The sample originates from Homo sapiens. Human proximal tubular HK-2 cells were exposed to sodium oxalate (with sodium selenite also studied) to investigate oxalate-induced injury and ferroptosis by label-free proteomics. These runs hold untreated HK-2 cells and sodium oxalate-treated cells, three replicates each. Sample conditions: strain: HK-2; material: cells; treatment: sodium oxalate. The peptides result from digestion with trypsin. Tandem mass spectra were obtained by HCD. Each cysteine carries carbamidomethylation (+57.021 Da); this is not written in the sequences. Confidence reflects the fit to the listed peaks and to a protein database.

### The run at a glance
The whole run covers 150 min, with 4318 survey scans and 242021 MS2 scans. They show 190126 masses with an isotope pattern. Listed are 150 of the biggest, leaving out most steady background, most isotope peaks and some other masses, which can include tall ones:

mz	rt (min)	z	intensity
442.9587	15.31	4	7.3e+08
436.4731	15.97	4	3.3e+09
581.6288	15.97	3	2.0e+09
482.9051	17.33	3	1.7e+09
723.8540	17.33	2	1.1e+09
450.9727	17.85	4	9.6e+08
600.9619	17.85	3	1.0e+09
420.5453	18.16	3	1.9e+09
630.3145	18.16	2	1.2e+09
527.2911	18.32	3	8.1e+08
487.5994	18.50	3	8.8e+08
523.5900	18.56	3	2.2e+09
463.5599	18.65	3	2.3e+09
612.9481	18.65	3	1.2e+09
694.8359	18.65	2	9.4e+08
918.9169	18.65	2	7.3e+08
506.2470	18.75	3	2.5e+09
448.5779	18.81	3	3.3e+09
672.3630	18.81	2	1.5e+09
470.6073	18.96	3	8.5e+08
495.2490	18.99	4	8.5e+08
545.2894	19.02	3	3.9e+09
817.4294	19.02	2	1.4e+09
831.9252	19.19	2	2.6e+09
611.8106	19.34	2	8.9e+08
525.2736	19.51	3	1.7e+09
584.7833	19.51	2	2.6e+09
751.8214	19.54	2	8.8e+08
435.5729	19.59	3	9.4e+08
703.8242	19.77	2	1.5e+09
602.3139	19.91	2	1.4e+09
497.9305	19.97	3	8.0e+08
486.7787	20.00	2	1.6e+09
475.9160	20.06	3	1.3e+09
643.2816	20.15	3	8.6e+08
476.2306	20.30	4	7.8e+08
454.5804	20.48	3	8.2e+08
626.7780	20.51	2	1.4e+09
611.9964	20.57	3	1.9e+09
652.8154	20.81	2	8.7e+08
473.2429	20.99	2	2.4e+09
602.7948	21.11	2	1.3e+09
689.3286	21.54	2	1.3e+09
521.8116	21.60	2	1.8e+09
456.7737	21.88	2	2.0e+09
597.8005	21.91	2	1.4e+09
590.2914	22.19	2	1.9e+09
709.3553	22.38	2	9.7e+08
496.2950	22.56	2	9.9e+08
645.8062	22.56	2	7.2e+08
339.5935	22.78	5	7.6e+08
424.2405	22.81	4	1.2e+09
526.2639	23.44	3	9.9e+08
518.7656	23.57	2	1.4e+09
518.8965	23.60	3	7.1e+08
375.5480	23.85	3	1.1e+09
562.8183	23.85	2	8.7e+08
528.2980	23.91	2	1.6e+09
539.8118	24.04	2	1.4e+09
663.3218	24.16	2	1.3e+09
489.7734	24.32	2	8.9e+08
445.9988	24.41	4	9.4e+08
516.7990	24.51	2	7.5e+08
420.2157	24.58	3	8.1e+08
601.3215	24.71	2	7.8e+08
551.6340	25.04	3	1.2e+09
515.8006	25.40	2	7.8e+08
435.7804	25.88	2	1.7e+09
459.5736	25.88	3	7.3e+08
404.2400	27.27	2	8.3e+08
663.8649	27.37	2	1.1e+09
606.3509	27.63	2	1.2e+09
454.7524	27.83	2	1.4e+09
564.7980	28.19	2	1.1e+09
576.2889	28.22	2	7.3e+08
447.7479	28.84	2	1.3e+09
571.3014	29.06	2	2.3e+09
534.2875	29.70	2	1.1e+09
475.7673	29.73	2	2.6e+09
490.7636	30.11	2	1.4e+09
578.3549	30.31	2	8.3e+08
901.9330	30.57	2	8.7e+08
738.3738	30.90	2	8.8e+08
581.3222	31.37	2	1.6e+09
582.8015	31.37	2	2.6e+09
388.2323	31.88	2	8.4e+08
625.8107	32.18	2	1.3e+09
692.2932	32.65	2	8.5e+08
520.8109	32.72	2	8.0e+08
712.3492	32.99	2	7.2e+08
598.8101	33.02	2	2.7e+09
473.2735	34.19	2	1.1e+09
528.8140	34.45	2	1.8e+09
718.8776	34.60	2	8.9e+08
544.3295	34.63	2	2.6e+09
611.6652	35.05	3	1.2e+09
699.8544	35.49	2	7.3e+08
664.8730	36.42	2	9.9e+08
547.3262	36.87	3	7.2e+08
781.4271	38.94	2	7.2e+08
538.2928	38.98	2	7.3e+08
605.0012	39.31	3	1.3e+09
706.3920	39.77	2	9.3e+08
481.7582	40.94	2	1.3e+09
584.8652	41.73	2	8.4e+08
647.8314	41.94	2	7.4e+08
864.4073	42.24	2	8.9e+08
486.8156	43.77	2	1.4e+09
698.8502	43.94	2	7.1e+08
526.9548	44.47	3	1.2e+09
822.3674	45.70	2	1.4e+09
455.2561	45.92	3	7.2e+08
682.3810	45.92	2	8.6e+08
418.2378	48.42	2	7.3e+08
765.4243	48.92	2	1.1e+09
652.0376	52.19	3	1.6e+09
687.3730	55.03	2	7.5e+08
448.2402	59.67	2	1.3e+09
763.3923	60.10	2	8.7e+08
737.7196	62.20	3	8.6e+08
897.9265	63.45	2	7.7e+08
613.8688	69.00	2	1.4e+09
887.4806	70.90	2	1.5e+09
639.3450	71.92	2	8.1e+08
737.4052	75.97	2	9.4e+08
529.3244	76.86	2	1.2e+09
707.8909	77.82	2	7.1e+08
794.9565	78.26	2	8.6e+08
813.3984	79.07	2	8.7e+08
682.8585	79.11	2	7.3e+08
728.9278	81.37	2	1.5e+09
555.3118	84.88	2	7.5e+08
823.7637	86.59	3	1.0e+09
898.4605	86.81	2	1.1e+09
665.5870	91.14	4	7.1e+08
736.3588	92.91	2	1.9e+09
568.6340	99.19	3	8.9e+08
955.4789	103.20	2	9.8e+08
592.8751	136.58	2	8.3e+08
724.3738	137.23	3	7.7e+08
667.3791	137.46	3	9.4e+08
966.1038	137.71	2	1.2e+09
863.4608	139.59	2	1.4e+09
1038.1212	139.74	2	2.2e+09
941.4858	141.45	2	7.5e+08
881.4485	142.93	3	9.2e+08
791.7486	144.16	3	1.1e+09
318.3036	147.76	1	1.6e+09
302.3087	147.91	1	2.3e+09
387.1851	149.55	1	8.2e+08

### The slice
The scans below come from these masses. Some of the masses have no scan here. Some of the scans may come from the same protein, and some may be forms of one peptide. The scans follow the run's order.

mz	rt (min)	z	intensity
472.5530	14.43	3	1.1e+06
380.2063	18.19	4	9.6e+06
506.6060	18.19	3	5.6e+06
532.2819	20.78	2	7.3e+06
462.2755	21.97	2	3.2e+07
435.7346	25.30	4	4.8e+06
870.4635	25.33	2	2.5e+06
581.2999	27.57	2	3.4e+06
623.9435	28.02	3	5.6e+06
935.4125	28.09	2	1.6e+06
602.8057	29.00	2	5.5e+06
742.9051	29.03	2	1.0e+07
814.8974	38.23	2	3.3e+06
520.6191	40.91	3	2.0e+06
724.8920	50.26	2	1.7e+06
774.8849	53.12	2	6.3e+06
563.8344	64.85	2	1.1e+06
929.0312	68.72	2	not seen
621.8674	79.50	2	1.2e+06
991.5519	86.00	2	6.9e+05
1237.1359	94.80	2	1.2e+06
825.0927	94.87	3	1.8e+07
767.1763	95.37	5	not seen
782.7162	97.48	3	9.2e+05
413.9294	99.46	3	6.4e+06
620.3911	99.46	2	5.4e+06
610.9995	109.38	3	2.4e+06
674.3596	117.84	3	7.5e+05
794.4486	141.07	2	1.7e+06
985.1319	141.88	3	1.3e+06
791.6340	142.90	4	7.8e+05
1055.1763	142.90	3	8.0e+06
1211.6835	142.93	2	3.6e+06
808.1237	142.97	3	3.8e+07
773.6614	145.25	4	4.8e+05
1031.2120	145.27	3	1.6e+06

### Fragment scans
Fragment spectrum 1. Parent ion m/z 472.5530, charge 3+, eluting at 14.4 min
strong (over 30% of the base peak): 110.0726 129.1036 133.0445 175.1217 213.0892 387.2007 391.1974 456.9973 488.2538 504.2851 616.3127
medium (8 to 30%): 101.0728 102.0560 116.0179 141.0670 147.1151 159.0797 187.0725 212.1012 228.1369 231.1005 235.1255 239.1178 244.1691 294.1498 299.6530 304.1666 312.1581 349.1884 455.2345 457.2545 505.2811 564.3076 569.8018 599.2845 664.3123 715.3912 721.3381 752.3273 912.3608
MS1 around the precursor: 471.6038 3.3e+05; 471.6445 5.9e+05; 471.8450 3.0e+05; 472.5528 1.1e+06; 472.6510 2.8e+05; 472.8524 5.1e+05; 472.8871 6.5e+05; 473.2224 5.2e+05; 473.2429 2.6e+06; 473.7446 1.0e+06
Fragment matches: 102.06 imm E, 110.07 imm H, 133.04 imm C(cam), 175.12 y1, 304.17 y2, 391.20 y3, 504.29 y4, 664.31 y5, 721.34 y6, 752.33 b7, 912.36 b8
Peptide call: TPHTEEGCLSER
Certainty: 0.99
From: Fatty acid synthase (FASN, P49327)

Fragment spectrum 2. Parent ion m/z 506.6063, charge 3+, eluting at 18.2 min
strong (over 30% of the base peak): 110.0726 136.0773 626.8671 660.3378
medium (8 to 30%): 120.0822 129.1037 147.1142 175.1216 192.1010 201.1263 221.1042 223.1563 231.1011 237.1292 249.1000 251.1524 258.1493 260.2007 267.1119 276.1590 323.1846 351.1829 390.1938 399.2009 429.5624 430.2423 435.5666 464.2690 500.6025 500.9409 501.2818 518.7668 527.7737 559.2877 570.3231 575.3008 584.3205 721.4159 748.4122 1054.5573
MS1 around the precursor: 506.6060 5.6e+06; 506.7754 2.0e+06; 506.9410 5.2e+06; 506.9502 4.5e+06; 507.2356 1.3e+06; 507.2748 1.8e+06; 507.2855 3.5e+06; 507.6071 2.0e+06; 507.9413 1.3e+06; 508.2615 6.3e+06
Fragment matches: 110.07 imm H, 175.12 y1, 201.13 internal IS, 223.16 internal HI-28, 231.10 internal TE, 251.15 internal HI, 258.15 internal ISG, 276.16 b6(2+), 323.18 a4, 351.18 b4, 390.19 y7-18(2+), 399.20 y7(2+), 430.24 y4, 435.57 y12(3+), 464.27 b5, 500.60 prec-18(3+), 500.94 prec-18(3+) M+1, 518.77 y10-18(2+), 527.77 y10(2+), 559.29 y5, 575.30 y11-18(2+), 584.32 y11(2+), 660.34 y6, 721.42 b8, 1054.56 y10
Peptide call: GGVHISGLHTESAPR
Certainty: 0.99
From: Fatty acid synthase (FASN, P49327)

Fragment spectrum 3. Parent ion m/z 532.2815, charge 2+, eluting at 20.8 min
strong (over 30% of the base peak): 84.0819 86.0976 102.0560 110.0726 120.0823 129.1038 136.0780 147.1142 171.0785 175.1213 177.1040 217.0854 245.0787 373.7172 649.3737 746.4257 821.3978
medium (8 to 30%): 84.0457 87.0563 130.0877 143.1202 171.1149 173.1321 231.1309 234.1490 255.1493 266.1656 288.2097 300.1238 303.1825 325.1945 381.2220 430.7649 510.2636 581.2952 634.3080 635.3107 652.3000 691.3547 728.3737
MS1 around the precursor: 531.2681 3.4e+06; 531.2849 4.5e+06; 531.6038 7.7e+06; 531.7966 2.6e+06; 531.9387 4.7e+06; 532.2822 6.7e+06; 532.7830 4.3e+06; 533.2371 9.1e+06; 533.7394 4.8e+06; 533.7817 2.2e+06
Fragment matches: -
Peptide call: no confident match

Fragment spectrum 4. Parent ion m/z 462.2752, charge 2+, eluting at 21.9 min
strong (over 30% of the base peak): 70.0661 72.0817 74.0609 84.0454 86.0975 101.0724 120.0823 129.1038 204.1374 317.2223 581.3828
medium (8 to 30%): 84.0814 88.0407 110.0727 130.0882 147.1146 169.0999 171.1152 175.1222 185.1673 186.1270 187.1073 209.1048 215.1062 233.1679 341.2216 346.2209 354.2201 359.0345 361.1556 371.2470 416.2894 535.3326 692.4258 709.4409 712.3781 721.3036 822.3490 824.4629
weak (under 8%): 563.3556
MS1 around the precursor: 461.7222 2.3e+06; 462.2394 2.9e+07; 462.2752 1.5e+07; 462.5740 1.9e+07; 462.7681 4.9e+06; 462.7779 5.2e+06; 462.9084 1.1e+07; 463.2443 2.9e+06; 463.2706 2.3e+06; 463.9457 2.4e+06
Fragment matches: 70.07 imm P, 72.08 imm V, 84.05 imm Q-17, 86.10 imm L/I, 88.04 imm D, 101.07 imm Q, 175.12 y1, 187.11 a2, 215.11 b2, 354.22 y3-17, 371.25 y3, 581.38 y5, 692.43 y6-17, 709.44 y6, 824.46 y7
Peptide call: VDQPLPVR
Certainty: 0.99
From: Fatty acid synthase (FASN, P49327)

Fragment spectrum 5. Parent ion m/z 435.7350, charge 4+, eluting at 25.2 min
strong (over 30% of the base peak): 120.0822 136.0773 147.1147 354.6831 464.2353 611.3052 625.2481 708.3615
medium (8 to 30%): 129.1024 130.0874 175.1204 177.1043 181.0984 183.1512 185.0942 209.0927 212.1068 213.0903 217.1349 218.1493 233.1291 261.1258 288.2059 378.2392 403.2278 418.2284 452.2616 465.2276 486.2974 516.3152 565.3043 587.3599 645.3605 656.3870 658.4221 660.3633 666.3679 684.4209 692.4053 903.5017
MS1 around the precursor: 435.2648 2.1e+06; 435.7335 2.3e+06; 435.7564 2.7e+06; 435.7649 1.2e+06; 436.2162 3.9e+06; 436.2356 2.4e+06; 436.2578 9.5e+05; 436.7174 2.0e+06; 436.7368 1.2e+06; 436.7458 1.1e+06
Fragment matches: 129.10 y1-18, 130.09 y1-17, 147.11 y1, 218.15 y2, 452.26 b8(2+), 625.25 y5, 692.41 b6, 903.50 b8
Peptide call: KAHEILPNLVCCSAK
Certainty: 0.90
From: T-complex protein 1 subunit theta (CCT8, P50990)

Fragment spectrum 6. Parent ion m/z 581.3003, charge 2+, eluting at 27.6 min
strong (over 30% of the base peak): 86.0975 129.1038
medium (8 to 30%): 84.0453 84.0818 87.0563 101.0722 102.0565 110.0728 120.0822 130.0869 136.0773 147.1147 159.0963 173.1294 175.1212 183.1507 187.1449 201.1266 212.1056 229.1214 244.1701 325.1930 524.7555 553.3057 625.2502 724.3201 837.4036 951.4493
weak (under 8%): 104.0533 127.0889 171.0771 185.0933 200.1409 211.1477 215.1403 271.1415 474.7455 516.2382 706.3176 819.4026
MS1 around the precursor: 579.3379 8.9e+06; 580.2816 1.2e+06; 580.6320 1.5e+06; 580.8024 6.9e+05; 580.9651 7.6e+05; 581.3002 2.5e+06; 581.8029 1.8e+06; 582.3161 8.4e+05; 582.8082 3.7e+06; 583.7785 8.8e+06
Fragment matches: 84.08 imm K-17, 86.10 imm L/I, 87.06 imm N, 129.10 y1-18, 130.09 y1-17, 147.11 y1, 183.15 a2, 200.14 y2-18, 201.13 y2-17, 211.15 b2, 212.11 internal PN, 325.19 b3, 516.24 y9-17(2+), 524.76 y9(2+), 625.25 y5, 724.32 y6, 819.40 y7-18, 837.40 y7, 951.45 y8
Peptide call: LPNLVCCSAK
Certainty: 0.99
From: T-complex protein 1 subunit theta (CCT8, P50990)

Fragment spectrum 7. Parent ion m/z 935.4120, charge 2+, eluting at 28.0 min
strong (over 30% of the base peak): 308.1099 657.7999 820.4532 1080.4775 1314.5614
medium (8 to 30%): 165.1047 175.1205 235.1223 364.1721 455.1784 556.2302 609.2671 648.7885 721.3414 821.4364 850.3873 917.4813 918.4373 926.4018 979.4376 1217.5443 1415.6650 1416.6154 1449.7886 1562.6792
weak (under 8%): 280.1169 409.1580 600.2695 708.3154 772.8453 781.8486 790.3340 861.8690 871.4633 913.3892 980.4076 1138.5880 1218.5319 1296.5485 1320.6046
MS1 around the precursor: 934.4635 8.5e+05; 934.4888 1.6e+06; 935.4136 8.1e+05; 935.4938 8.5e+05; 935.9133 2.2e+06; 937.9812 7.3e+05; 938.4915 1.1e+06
Fragment matches: 175.12 y1, 235.12 internal PH, 280.12 a2, 308.11 b2, 409.16 internal CFT, 455.18 b3, 556.23 b4, 600.27 y10-18(2+), 609.27 y10(2+), 648.79 y11-18(2+), 657.80 y11(2+), 708.32 y12(2+), 721.34 y6, 772.85 y13-18(2+), 781.85 y13(2+), 790.33 b6, 850.39 y7, 861.87 y14(2+), 926.40 prec-18(2+), 979.44 y8, 1080.48 y9, 1217.54 y10, 1296.55 y11-18, 1314.56 y11, 1562.68 y13
Peptide call: FCFTPHTEEGCLSER
Certainty: 0.99
From: Fatty acid synthase (FASN, P49327)

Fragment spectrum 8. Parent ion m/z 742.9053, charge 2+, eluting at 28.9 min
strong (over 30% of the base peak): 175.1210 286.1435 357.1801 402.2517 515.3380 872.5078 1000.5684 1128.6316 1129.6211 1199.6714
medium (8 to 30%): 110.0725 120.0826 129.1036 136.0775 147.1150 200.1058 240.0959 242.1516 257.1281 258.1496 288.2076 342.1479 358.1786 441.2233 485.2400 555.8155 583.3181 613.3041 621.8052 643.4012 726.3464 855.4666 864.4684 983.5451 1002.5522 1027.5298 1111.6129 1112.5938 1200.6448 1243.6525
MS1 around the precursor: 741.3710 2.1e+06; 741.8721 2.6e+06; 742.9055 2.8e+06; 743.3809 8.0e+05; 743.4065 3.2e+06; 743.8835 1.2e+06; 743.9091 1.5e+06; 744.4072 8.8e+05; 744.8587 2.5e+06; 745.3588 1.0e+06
Fragment matches: 175.12 y1, 200.11 internal AQ, 242.15 internal QL, 257.13 internal QQ, 258.15 a3, 286.14 b3, 288.21 y2, 357.18 b4, 358.18 internal QQT, 402.25 y3, 485.24 b5, 515.34 y4, 555.82 y9-18(2+), 613.30 b6, 643.40 y5, 872.51 y7, 983.55 y8-17, 1000.57 y8, 1111.61 y9-17, 1128.63 y9, 1199.67 y10
Peptide call: DGLAQQQTQLNLR
Certainty: 0.99
From: Fatty acid synthase (FASN, P49327)

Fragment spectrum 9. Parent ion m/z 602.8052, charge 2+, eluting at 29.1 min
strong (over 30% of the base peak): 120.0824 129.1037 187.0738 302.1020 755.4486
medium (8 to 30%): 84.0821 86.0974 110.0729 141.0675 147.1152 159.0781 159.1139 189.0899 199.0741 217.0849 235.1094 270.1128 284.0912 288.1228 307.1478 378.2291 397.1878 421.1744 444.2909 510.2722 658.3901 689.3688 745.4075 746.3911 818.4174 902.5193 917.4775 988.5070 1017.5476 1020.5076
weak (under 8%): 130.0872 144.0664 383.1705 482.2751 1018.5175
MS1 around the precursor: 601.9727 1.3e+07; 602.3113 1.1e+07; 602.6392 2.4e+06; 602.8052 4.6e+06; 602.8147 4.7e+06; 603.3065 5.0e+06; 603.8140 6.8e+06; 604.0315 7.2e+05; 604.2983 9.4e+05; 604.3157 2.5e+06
Fragment matches: 84.08 imm K-17, 86.10 imm L/I, 129.10 y1-18, 130.09 y1-17, 147.12 y1, 189.09 a2, 199.07 b2-18, 217.08 b2, 270.11 b3-18, 288.12 b3, 444.29 y4, 689.37 y6, 818.42 y7, 917.48 y8, 988.51 y9
Peptide call: DTAVENMPSLK
Certainty: 0.99
From: Fatty acid synthase (FASN, P49327)

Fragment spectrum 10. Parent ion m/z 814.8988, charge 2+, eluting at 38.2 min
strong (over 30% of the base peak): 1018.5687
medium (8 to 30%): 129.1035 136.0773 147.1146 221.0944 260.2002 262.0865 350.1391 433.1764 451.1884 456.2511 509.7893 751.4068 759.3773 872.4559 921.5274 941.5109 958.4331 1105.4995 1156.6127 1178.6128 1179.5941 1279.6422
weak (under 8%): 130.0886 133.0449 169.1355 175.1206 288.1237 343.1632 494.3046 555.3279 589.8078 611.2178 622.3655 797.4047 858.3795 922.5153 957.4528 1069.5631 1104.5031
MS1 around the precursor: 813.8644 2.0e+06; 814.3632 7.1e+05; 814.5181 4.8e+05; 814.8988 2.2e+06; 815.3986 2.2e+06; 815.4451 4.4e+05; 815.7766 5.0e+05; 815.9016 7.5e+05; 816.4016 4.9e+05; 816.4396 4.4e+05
Fragment matches: 129.10 y1-18, 130.09 y1-17, 133.04 imm C(cam), 136.08 imm Y, 147.11 y1, 221.09 b2, 260.20 y2, 262.09 internal TC, 288.12 internal GET, 350.14 b3, 433.18 b4-18, 451.19 b4, 494.30 y4, 509.79 y9(2+), 589.81 y10(2+), 611.22 b5, 622.37 y5, 751.41 y6, 1018.57 y9, 1178.61 y10, 1279.64 y11
Peptide call: YGETCPGLEQYAIK
Certainty: 0.99
From: T-complex protein 1 subunit theta (CCT8, P50990)

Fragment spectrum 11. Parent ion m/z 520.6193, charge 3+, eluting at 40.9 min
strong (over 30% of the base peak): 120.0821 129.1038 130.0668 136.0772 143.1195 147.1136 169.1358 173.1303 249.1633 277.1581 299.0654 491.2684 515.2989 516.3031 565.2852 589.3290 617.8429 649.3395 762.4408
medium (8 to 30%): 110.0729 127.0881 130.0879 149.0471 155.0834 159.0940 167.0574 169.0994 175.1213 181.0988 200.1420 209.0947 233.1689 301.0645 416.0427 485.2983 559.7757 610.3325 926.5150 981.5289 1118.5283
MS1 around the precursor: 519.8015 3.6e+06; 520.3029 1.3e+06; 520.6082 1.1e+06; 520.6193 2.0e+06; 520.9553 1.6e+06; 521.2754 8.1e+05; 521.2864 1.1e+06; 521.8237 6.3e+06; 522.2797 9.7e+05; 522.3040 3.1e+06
Fragment matches: 120.08 imm F, 175.12 y1, 209.09 b2-18, 491.27 y8(2+), 589.33 y10(2+), 617.84 y11(2+), 649.34 y5, 981.53 y8
Peptide call: EPVGPVGFKPETFR
Certainty: 0.90
From: Large ribosomal subunit protein mL37 (MRPL37, Q9BZE1)

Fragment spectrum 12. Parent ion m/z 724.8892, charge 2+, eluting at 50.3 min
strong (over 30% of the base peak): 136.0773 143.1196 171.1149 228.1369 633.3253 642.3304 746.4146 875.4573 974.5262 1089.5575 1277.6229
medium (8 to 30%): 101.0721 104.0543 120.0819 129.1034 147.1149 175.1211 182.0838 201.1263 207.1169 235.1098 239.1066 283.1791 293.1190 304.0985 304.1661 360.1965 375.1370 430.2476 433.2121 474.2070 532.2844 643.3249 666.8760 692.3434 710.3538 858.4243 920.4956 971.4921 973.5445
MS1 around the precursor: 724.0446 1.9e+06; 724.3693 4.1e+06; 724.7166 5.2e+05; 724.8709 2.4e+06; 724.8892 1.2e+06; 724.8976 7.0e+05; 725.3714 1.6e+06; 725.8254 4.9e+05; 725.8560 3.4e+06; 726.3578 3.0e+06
Fragment matches: -
Peptide call: no reliable match

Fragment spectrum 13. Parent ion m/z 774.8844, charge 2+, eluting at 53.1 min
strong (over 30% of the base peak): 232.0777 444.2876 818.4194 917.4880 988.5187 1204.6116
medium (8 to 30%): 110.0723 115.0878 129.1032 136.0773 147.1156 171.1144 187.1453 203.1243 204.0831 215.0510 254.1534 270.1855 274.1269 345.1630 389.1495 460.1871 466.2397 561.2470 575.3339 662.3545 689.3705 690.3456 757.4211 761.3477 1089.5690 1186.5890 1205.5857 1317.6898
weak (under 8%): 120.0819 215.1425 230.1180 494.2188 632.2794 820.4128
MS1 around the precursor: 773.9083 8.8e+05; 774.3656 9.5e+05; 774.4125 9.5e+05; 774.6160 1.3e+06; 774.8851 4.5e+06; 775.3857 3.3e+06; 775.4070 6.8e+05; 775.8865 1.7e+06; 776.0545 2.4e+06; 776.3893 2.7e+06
Relative to scan 9, this peptide measures about 344.16 Da heavier. Shared peaks include scan 9's y1, y4, y6, y7, y8 and y9. Moved by the same mass: scan 9's b2 to 561.25 (b5 here), b3 to 632.28 (b6 here).
Fragment matches: 129.10 y1-18, 147.12 y1, 171.11 internal AV, 204.08 a2, 232.08 b2, 274.13 internal CL, 345.16 b3, 444.29 y4, 460.19 b4, 561.25 b5, 575.33 y5, 632.28 b6, 689.37 y6, 818.42 y7, 917.49 y8, 988.52 y9, 1089.57 y10, 1186.59 y11-18, 1204.61 y11, 1317.69 y12
Peptide call: ACLDTAVENMPSLK
Certainty: 0.99
From: Fatty acid synthase (FASN, P49327)

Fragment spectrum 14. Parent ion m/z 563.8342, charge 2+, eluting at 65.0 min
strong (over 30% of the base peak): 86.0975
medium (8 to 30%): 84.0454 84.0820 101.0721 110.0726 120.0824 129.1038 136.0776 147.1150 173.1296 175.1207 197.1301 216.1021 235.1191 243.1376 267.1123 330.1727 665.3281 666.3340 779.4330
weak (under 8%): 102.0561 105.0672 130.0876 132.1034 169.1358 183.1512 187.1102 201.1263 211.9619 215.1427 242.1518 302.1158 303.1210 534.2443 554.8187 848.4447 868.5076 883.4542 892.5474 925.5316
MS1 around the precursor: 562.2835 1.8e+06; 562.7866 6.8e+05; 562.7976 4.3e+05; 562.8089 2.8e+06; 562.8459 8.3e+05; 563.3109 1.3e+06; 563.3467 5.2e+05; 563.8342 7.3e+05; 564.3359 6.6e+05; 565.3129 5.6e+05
Fragment matches: 84.08 imm K-17, 86.10 imm L/I, 110.07 imm H, 120.08 imm F, 129.10 y1-18, 130.09 y1-17, 147.12 y1, 235.12 b2, 554.82 prec-18(2+), 779.43 y7, 892.55 y8
Peptide call: HPLGMAIFLK
Certainty: 0.35
Could also be: something else (confidence 0.65)
From: Fatty acid synthase (FASN, P49327), if the peptide is right

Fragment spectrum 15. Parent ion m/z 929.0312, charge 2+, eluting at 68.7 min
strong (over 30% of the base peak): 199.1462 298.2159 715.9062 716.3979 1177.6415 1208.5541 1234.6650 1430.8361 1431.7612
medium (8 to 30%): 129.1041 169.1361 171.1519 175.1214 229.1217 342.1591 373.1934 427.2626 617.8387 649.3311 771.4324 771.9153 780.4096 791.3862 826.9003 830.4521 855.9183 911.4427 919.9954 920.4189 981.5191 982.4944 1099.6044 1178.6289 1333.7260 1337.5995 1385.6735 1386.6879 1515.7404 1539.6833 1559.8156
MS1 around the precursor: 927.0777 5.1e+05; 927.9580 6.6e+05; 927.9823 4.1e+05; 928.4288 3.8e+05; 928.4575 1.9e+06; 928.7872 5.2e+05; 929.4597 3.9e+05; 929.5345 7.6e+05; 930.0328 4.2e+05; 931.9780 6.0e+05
Relative to scan 11, this peptide measures about 297.21 Da heavier. Shared peaks include that scan's y1, y5, y8 and y11(2+).
Fragment matches: 171.15 a2, 175.12 y1, 199.15 b2, 229.12 internal VE, 298.22 b3, 427.26 b4, 617.84 y11(2+), 649.33 y5, 715.91 y13(2+), 771.92 y14-17(2+), 780.41 y14(2+), 920.00 prec-18(2+), 981.52 y8, 1177.64 y10, 1234.67 y11, 1333.73 y12, 1559.82 y14
Peptide call: VVVEPVGPVGFKPETFR
Certainty: 0.99
From: Large ribosomal subunit protein mL37 (MRPL37, Q9BZE1)

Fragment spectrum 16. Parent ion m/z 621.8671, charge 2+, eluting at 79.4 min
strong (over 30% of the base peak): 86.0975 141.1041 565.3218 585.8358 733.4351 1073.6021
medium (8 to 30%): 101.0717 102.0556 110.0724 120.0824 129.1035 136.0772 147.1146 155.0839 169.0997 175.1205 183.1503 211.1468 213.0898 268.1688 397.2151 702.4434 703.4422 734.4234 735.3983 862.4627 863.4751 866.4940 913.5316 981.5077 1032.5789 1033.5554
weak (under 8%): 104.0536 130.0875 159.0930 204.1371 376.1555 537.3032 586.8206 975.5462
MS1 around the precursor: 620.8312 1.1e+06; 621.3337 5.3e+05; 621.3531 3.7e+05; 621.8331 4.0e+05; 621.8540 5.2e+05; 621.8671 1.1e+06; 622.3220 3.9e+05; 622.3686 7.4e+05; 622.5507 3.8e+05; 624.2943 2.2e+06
Fragment matches: 86.10 imm L/I, 102.06 imm E, 120.08 imm F, 129.10 y1-18, 130.09 y1-17, 147.11 y1, 155.08 internal PG, 183.15 a2, 204.14 y2, 211.15 b2, 268.17 b3, 397.22 internal PGLE, 565.32 y11(2+), 733.44 y7, 1032.58 y10
Peptide call: IPGLEPITFAGK
Certainty: 0.99
From: Large ribosomal subunit protein mL37 (MRPL37, Q9BZE1)

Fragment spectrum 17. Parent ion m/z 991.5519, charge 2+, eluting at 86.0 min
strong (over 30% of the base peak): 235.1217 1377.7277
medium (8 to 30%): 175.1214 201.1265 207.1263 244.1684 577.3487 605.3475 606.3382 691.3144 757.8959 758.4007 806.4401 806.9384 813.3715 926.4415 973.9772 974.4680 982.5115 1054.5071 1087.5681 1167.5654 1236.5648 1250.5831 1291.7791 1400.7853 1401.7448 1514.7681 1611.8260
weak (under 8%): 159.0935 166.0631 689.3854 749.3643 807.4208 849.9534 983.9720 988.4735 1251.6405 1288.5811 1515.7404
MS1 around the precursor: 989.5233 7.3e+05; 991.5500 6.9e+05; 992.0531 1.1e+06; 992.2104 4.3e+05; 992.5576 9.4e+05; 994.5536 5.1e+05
Fragment matches: 175.12 y1, 605.35 b6, 689.39 y12(2+), 757.90 y13(2+), 758.40 y13(2+) M+1, 806.44 y14(2+), 806.94 y14(2+) M+1, 813.37 y7, 849.95 y15(2+), 926.44 y8, 1054.51 y9, 1377.73 y12, 1514.77 y13, 1611.83 y14
Peptide call: GLLSPHPLLQLSYTATDR
Certainty: 0.90
From: Fatty acid synthase (FASN, P49327)

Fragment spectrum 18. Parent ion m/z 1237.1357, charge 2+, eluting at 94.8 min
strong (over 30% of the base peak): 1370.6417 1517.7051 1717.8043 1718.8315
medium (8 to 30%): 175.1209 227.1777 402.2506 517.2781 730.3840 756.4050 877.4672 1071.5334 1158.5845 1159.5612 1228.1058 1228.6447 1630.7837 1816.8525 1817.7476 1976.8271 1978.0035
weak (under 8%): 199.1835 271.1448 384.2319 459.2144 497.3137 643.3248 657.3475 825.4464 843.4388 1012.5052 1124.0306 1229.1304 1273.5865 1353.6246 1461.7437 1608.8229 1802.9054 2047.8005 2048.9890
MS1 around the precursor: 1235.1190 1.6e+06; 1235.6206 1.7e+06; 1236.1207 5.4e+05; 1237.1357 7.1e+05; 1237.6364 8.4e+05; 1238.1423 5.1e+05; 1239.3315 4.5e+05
Fragment matches: 175.12 y1, 199.18 a2, 227.18 b2, 402.25 y3, 497.31 b5, 517.28 y4, 657.35 b6, 730.38 y6, 756.41 b7, 843.44 b8, 877.47 y7, 1071.53 y9, 1124.03 y20(2+), 1158.58 y10, 1228.11 prec-18(2+), 1273.59 y11, 1353.62 y12-17, 1370.64 y12, 1517.71 y13, 1630.78 y14, 1717.80 y15
Peptide call: LIAQACVSIFPDSGHFNVDNIR
Certainty: 0.99
From: T-complex protein 1 subunit theta (CCT8, P50990)

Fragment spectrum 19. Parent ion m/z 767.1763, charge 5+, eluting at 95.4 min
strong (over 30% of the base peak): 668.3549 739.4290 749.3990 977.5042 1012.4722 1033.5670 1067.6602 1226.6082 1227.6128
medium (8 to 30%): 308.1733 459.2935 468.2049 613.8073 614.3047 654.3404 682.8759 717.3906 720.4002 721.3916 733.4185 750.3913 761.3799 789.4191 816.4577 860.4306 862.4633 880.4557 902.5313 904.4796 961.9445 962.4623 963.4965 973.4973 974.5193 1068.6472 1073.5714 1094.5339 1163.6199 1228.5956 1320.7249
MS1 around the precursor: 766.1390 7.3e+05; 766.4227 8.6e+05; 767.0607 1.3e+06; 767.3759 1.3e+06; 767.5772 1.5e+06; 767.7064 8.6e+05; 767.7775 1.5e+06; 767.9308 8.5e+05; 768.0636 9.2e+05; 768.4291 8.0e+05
Fragment matches: 459.29 y4, 717.39 y6, 761.38 y13(2+), 816.46 y7, 880.46 b15-18(2+), 963.50 y8, 1163.62 y10
Peptide call: N[Deamidated]GSFWRPPPLNPYLHGMSEEQETEAFVEEPSKK
Certainty: 0.40
Could also be: NGSFWRPPPLN[Deamidated]PYLHGMSEEQETEAFVEEPSKK (confidence 0.05); something else (confidence 0.55)
From: U2 snRNP-associated SURP motif-containing protein (U2SURP, O15042), if the peptide is right

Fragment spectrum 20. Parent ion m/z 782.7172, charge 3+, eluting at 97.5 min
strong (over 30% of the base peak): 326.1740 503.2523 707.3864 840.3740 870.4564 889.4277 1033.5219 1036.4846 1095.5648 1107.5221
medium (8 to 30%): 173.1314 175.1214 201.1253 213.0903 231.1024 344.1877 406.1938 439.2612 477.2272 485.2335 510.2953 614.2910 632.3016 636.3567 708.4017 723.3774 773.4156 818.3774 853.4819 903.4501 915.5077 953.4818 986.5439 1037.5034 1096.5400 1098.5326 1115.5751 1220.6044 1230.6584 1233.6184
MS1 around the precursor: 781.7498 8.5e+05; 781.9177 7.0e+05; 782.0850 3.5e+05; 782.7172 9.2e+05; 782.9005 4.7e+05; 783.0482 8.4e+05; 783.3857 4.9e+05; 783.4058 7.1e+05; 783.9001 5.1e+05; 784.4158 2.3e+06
Fragment matches: 175.12 y1, 636.36 y5, 707.39 y6, 840.37 b8, 870.46 y7, 1033.52 y8, 1115.58 y9-17, 1233.62 y10
Peptide call: QPTCPGAQLCTVYYASLNFR
Certainty: 0.90
From: Fatty acid synthase (FASN, P49327)

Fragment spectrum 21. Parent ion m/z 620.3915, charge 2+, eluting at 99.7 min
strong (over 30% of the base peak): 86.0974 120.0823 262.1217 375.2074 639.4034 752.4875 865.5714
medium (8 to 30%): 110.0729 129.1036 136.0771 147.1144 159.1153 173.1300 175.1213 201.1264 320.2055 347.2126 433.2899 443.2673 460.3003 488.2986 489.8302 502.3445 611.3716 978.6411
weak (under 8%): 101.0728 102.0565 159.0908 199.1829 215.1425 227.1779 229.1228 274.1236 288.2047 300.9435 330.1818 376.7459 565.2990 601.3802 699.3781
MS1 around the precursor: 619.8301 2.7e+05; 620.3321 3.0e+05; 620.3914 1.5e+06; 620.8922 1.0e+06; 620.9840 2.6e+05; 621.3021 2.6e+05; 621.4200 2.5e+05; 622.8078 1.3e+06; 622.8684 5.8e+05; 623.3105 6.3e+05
Fragment matches: 86.10 imm L/I, 110.07 imm H, 120.08 imm F, 175.12 y1, 199.18 internal LL-28, 215.14 internal TL, 227.18 internal LL, 262.12 b3, 288.20 y2, 320.21 y5(2+), 347.21 a4, 375.21 b4, 376.75 y6(2+), 433.29 y7(2+), 460.30 a5, 488.30 b5, 489.83 y8(2+), 502.34 y4, 601.38 b6, 639.40 y5, 752.49 y6, 865.57 y7, 978.64 y8
Peptide call: GGFLLLHTLLR
Certainty: 0.99
From: Fatty acid synthase (FASN, P49327)

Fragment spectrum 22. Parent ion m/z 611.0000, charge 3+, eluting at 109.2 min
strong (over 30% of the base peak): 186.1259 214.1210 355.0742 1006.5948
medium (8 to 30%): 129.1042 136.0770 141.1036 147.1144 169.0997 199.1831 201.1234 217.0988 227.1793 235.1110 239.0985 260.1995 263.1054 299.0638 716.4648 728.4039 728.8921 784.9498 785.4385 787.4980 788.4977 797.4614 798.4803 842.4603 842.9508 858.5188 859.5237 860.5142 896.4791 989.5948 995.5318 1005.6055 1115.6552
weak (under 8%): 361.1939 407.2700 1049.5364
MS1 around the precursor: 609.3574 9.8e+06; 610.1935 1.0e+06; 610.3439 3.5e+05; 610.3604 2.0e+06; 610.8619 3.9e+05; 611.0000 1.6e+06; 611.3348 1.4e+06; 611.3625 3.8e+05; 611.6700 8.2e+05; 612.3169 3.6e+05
Fragment matches: 129.10 y1-18, 147.11 y1, 235.11 a2, 260.20 y2, 263.11 b2, 407.27 y3, 728.40 y13(2+), 784.95 y14(2+), 842.46 y15(2+), 989.59 y9
Peptide call: FDLSQNHPLGMAIFLK
Certainty: 0.90
From: Fatty acid synthase (FASN, P49327)

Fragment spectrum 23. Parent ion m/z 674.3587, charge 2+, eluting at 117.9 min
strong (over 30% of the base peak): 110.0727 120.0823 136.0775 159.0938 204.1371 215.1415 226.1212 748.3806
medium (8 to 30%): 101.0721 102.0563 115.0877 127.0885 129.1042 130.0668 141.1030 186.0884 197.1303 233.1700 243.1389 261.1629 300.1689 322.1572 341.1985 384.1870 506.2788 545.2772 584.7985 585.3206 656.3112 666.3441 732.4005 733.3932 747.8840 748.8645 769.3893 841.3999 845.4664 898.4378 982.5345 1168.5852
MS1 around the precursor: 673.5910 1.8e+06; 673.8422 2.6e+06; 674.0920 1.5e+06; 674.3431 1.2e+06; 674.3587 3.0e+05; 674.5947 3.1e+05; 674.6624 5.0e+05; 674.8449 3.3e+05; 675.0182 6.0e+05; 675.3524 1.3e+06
Fragment matches: -
Peptide call: unassigned

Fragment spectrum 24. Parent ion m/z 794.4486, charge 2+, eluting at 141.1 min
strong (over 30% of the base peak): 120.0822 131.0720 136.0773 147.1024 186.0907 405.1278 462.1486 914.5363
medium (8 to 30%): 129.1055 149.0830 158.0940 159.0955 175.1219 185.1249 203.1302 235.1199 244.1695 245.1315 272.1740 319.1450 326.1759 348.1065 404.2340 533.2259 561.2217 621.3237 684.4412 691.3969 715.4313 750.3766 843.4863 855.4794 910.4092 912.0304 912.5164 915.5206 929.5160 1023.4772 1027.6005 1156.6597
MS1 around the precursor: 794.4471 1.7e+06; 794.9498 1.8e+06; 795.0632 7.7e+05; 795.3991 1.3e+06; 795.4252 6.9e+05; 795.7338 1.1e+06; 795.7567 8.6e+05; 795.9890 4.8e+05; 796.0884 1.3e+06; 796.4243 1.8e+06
Fragment matches: 120.08 imm F, 158.09 y1-17, 159.10 imm W, 175.12 y1, 319.15 b4, 715.43 y5, 843.49 y6, 914.54 y7, 1027.60 y8, 1156.66 y9
Peptide call: GGFGLELAQWLIQR
Certainty: 0.99
From: Fatty acid synthase (FASN, P49327)

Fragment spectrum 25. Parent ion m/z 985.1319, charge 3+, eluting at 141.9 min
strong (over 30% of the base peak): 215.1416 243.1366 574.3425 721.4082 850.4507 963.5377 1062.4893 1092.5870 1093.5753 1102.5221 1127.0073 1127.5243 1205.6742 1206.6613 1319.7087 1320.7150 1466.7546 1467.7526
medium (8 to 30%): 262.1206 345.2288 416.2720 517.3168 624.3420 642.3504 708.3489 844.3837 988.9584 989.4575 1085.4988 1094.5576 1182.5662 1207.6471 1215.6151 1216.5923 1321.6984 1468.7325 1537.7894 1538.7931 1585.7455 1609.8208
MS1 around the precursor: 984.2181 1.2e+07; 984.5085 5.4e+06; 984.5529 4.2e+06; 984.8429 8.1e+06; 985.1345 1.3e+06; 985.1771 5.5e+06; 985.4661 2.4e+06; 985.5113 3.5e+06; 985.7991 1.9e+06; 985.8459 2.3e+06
Fragment matches: 988.96 y17(2+), 989.46 y8-18, 1062.49 y18(2+), 1127.01 y19(2+)
Peptide call: ESENLQEFWDNLIGGVDMVTDDDRR
Certainty: 0.60
Could also be: something else (confidence 0.40)
From: Fatty acid synthase (FASN, P49327), if the peptide is right

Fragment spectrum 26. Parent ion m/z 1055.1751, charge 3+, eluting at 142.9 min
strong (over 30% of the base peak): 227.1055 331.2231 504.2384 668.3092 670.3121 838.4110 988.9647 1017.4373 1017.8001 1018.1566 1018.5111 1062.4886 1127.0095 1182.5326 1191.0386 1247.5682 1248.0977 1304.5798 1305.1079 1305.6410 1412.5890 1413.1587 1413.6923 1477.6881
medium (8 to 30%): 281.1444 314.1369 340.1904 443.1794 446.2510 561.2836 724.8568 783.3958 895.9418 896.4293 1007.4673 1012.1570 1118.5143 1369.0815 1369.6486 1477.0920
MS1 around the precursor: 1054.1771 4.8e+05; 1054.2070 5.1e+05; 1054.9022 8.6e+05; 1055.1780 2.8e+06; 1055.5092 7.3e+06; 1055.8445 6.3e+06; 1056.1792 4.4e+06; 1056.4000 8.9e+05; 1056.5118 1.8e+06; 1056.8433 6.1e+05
Fragment matches: 227.11 internal PE, 281.14 y4(2+), 314.14 internal PES, 331.22 y2, 340.19 b3, 443.18 internal PESE, 446.25 y3, 504.24 y8(2+), 561.28 y4, 668.31 y12(2+), 670.31 b6, 724.86 y13(2+), 783.40 b7, 838.41 y15(2+), 895.94 y16(2+), 988.96 y17(2+), 1007.47 y8, 1062.49 y18(2+), 1118.51 y19-17(2+), 1127.01 y19(2+), 1182.53 y20-17(2+), 1191.04 y20(2+), 1247.57 y21(2+)
Peptide call: LPESENLQEFWDNLIGGVDMVTDDDRR
Certainty: 0.99
From: Fatty acid synthase (FASN, P49327)

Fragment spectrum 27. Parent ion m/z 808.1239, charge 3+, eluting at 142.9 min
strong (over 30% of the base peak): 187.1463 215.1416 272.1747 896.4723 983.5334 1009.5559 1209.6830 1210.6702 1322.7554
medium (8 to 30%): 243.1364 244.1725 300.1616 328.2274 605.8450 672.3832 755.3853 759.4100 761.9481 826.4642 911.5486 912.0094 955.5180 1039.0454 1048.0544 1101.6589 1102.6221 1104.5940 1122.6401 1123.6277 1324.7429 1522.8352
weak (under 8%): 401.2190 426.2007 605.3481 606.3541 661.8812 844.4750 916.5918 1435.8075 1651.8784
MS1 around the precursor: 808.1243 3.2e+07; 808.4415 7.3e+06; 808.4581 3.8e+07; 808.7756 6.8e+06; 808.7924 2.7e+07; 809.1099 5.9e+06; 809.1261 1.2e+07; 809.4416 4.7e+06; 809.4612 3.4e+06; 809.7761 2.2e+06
Fragment matches: 187.15 a2, 215.14 b2, 243.14 internal LE, 272.17 y2, 300.16 internal LEG, 328.23 b3, 401.22 y3, 605.35 y11(2+), 661.88 y12(2+), 672.38 y6, 759.41 y7, 761.95 y14(2+), 826.46 y15(2+), 896.47 y8, 983.53 y19(2+), 1009.56 y9, 1048.05 y20(2+), 1104.59 y21(2+), 1122.64 y10, 1209.68 y11, 1322.76 y12
Peptide call: TLLEGSGLESIISIIHSSLAEPR
Certainty: 0.99
From: Fatty acid synthase (FASN, P49327)

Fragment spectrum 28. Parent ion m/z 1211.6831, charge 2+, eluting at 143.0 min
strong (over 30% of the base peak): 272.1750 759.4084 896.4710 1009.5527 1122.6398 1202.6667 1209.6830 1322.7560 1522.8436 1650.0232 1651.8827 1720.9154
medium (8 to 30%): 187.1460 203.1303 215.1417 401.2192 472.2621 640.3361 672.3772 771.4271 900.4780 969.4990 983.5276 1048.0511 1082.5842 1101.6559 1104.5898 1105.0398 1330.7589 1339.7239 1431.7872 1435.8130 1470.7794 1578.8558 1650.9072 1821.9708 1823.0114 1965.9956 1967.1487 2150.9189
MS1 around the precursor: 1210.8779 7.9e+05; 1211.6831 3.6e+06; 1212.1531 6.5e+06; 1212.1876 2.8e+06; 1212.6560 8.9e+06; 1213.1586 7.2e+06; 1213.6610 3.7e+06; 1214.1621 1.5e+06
Same neutral mass as scan 27, at another charge and at about the same time. Shared peaks include scan 27's y8, y9, y10, y11, y12, y19(2+), y20(2+) and y21(2+).
Fragment matches: 187.15 a2, 215.14 b2, 272.18 y2, 401.22 y3, 472.26 y4, 640.34 b7-18, 672.38 y6, 759.41 y7, 771.43 b8, 896.47 y8, 900.48 b9, 969.50 b10-18, 983.53 y19(2+), 1009.55 y9, 1048.05 y20(2+), 1082.58 b11-18, 1104.59 y21(2+), 1122.64 y10, 1202.67 prec-18(2+), 1209.68 y11, 1322.76 y12, 1435.81 y13, 1522.84 y14, 1651.88 y15
Peptide call: TLLEGSGLESIISIIHSSLAEPR
Certainty: 0.99
From: Fatty acid synthase (FASN, P49327)

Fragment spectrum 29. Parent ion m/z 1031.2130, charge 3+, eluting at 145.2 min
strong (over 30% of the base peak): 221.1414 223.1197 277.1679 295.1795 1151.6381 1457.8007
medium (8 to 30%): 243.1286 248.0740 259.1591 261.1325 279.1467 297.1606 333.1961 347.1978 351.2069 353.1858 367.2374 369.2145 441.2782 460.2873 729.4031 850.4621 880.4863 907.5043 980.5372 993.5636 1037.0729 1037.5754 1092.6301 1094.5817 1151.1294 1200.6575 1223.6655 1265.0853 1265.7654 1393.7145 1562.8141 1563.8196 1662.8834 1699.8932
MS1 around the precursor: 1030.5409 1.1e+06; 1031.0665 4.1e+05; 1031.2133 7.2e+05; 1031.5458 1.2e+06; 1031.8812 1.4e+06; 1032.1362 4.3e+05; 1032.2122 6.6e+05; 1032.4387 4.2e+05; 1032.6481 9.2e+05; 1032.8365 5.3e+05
Fragment matches: 347.20 y3, 441.28 internal VLDL, 460.29 y4, 729.40 y13(2+), 850.46 y15(2+), 880.49 y8, 980.54 y17(2+), 993.56 y9, 1037.07 y18(2+), 1037.58 y18(2+) M+1, 1092.63 y10, 1094.58 y19(2+), 1151.13 y20(2+), 1151.64 y20(2+) M+1, 1200.66 y21(2+), 1223.67 y11, 1457.80 y13, 1699.89 y15
Peptide call: MASCLEVLDLFLNQPHMVLSSFVLAEK
Certainty: 0.90
From: Fatty acid synthase (FASN, P49327)

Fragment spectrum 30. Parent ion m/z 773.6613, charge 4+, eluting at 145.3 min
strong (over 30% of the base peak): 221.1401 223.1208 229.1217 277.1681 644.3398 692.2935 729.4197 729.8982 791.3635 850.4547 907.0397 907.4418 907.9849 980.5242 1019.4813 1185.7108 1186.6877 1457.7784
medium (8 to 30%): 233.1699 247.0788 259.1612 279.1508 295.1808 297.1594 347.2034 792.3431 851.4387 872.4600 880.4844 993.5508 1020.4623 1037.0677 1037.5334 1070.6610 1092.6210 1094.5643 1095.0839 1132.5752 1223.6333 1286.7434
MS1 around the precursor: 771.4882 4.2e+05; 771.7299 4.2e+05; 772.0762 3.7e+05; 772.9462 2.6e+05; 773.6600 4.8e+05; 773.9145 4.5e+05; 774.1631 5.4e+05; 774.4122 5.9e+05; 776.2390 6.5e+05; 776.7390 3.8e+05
Same neutral mass as scan 29, at another charge and at about the same time. Recurring here: scan 29's y8, y9, y10, y13, y15(2+), y17(2+), y18(2+) and y19(2+).
Fragment matches: 850.45 y15(2+), 880.48 y8, 980.52 y17(2+), 993.55 y9, 1037.07 y18(2+), 1092.62 y10, 1094.56 y19(2+), 1457.78 y13
Peptide call: MASCLEVLDLFLNQPHMVLSSFVLAEK
Certainty: 0.90
From: Fatty acid synthase (FASN, P49327)

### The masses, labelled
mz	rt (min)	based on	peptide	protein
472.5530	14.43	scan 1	TPHTEEGCLSER	FASN
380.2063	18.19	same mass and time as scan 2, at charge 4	GGVHISGLHTESAPR	FASN
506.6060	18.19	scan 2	GGVHISGLHTESAPR	FASN
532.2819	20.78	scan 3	no label	-
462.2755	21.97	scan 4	VDQPLPVR	FASN
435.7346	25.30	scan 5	KAHEILPNLVCCSAK	CCT8
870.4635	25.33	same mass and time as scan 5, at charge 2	KAHEILPNLVCCSAK	CCT8
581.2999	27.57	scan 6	LPNLVCCSAK	CCT8
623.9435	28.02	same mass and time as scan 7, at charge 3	FCFTPHTEEGCLSER	FASN
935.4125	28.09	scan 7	FCFTPHTEEGCLSER	FASN
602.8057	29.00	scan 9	DTAVENMPSLK	FASN
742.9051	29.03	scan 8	DGLAQQQTQLNLR	FASN
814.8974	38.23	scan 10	YGETCPGLEQYAIK	CCT8
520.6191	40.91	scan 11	EPVGPVGFKPETFR	MRPL37
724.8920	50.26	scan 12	no label	-
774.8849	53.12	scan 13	ACLDTAVENMPSLK	FASN
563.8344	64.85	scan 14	HPLGMAIFLK (only a guess)	FASN, if the peptide is right
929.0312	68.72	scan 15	VVVEPVGPVGFKPETFR	MRPL37
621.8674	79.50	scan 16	IPGLEPITFAGK	MRPL37
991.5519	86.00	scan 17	GLLSPHPLLQLSYTATDR	FASN
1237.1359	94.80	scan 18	LIAQACVSIFPDSGHFNVDNIR	CCT8
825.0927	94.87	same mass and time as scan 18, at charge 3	LIAQACVSIFPDSGHFNVDNIR	CCT8
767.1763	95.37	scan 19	N[Deamidated]GSFWRPPPLNPYLHGMSEEQETEAFVEEPSKK (only a guess)	U2SURP, if the peptide is right
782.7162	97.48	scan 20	QPTCPGAQLCTVYYASLNFR	FASN
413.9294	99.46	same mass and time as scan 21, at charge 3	GGFLLLHTLLR	FASN
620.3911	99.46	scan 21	GGFLLLHTLLR	FASN
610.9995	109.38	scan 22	FDLSQNHPLGMAIFLK	FASN
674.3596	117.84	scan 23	no label	-
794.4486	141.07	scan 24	GGFGLELAQWLIQR	FASN
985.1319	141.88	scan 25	ESENLQEFWDNLIGGVDMVTDDDRR (uncertain)	FASN, if the peptide is right
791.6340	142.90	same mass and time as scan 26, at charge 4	LPESENLQEFWDNLIGGVDMVTDDDRR	FASN
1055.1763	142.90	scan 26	LPESENLQEFWDNLIGGVDMVTDDDRR	FASN
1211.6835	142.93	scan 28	TLLEGSGLESIISIIHSSLAEPR	FASN
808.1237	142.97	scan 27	TLLEGSGLESIISIIHSSLAEPR	FASN
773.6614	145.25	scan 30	MASCLEVLDLFLNQPHMVLSSFVLAEK	FASN
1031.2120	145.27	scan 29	MASCLEVLDLFLNQPHMVLSSFVLAEK	FASN

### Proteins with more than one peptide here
- Scans 1, 2, 4, 7, 8, 9, 13, 17, 20, 21, 22, 24, 26, 27, 28, 29 and 30: 15 peptides of Fatty acid synthase (FASN, P49327). These scans cover residues 13-39, 377-384, 1090-1104, 1117-1131, 1226-1239, 1258-1275, 1339-1349, 1555-1574, 1772-1787, 1894-1907, 2088-2114, 2208-2220 and 2483-2505 of its 2511 residues. Scans 14 and 25 may belong here too.
- Scans 5, 6, 10 and 18: 4 peptides of T-complex protein 1 subunit theta (CCT8, P50990). These scans cover residues 138-152, 182-203 and 426-439 of its 548 residues.
- Scans 11, 15 and 16: 3 peptides of Large ribosomal subunit protein mL37 (MRPL37, Q9BZE1). These scans cover residues 52-63 and 396-412 of its 423 residues.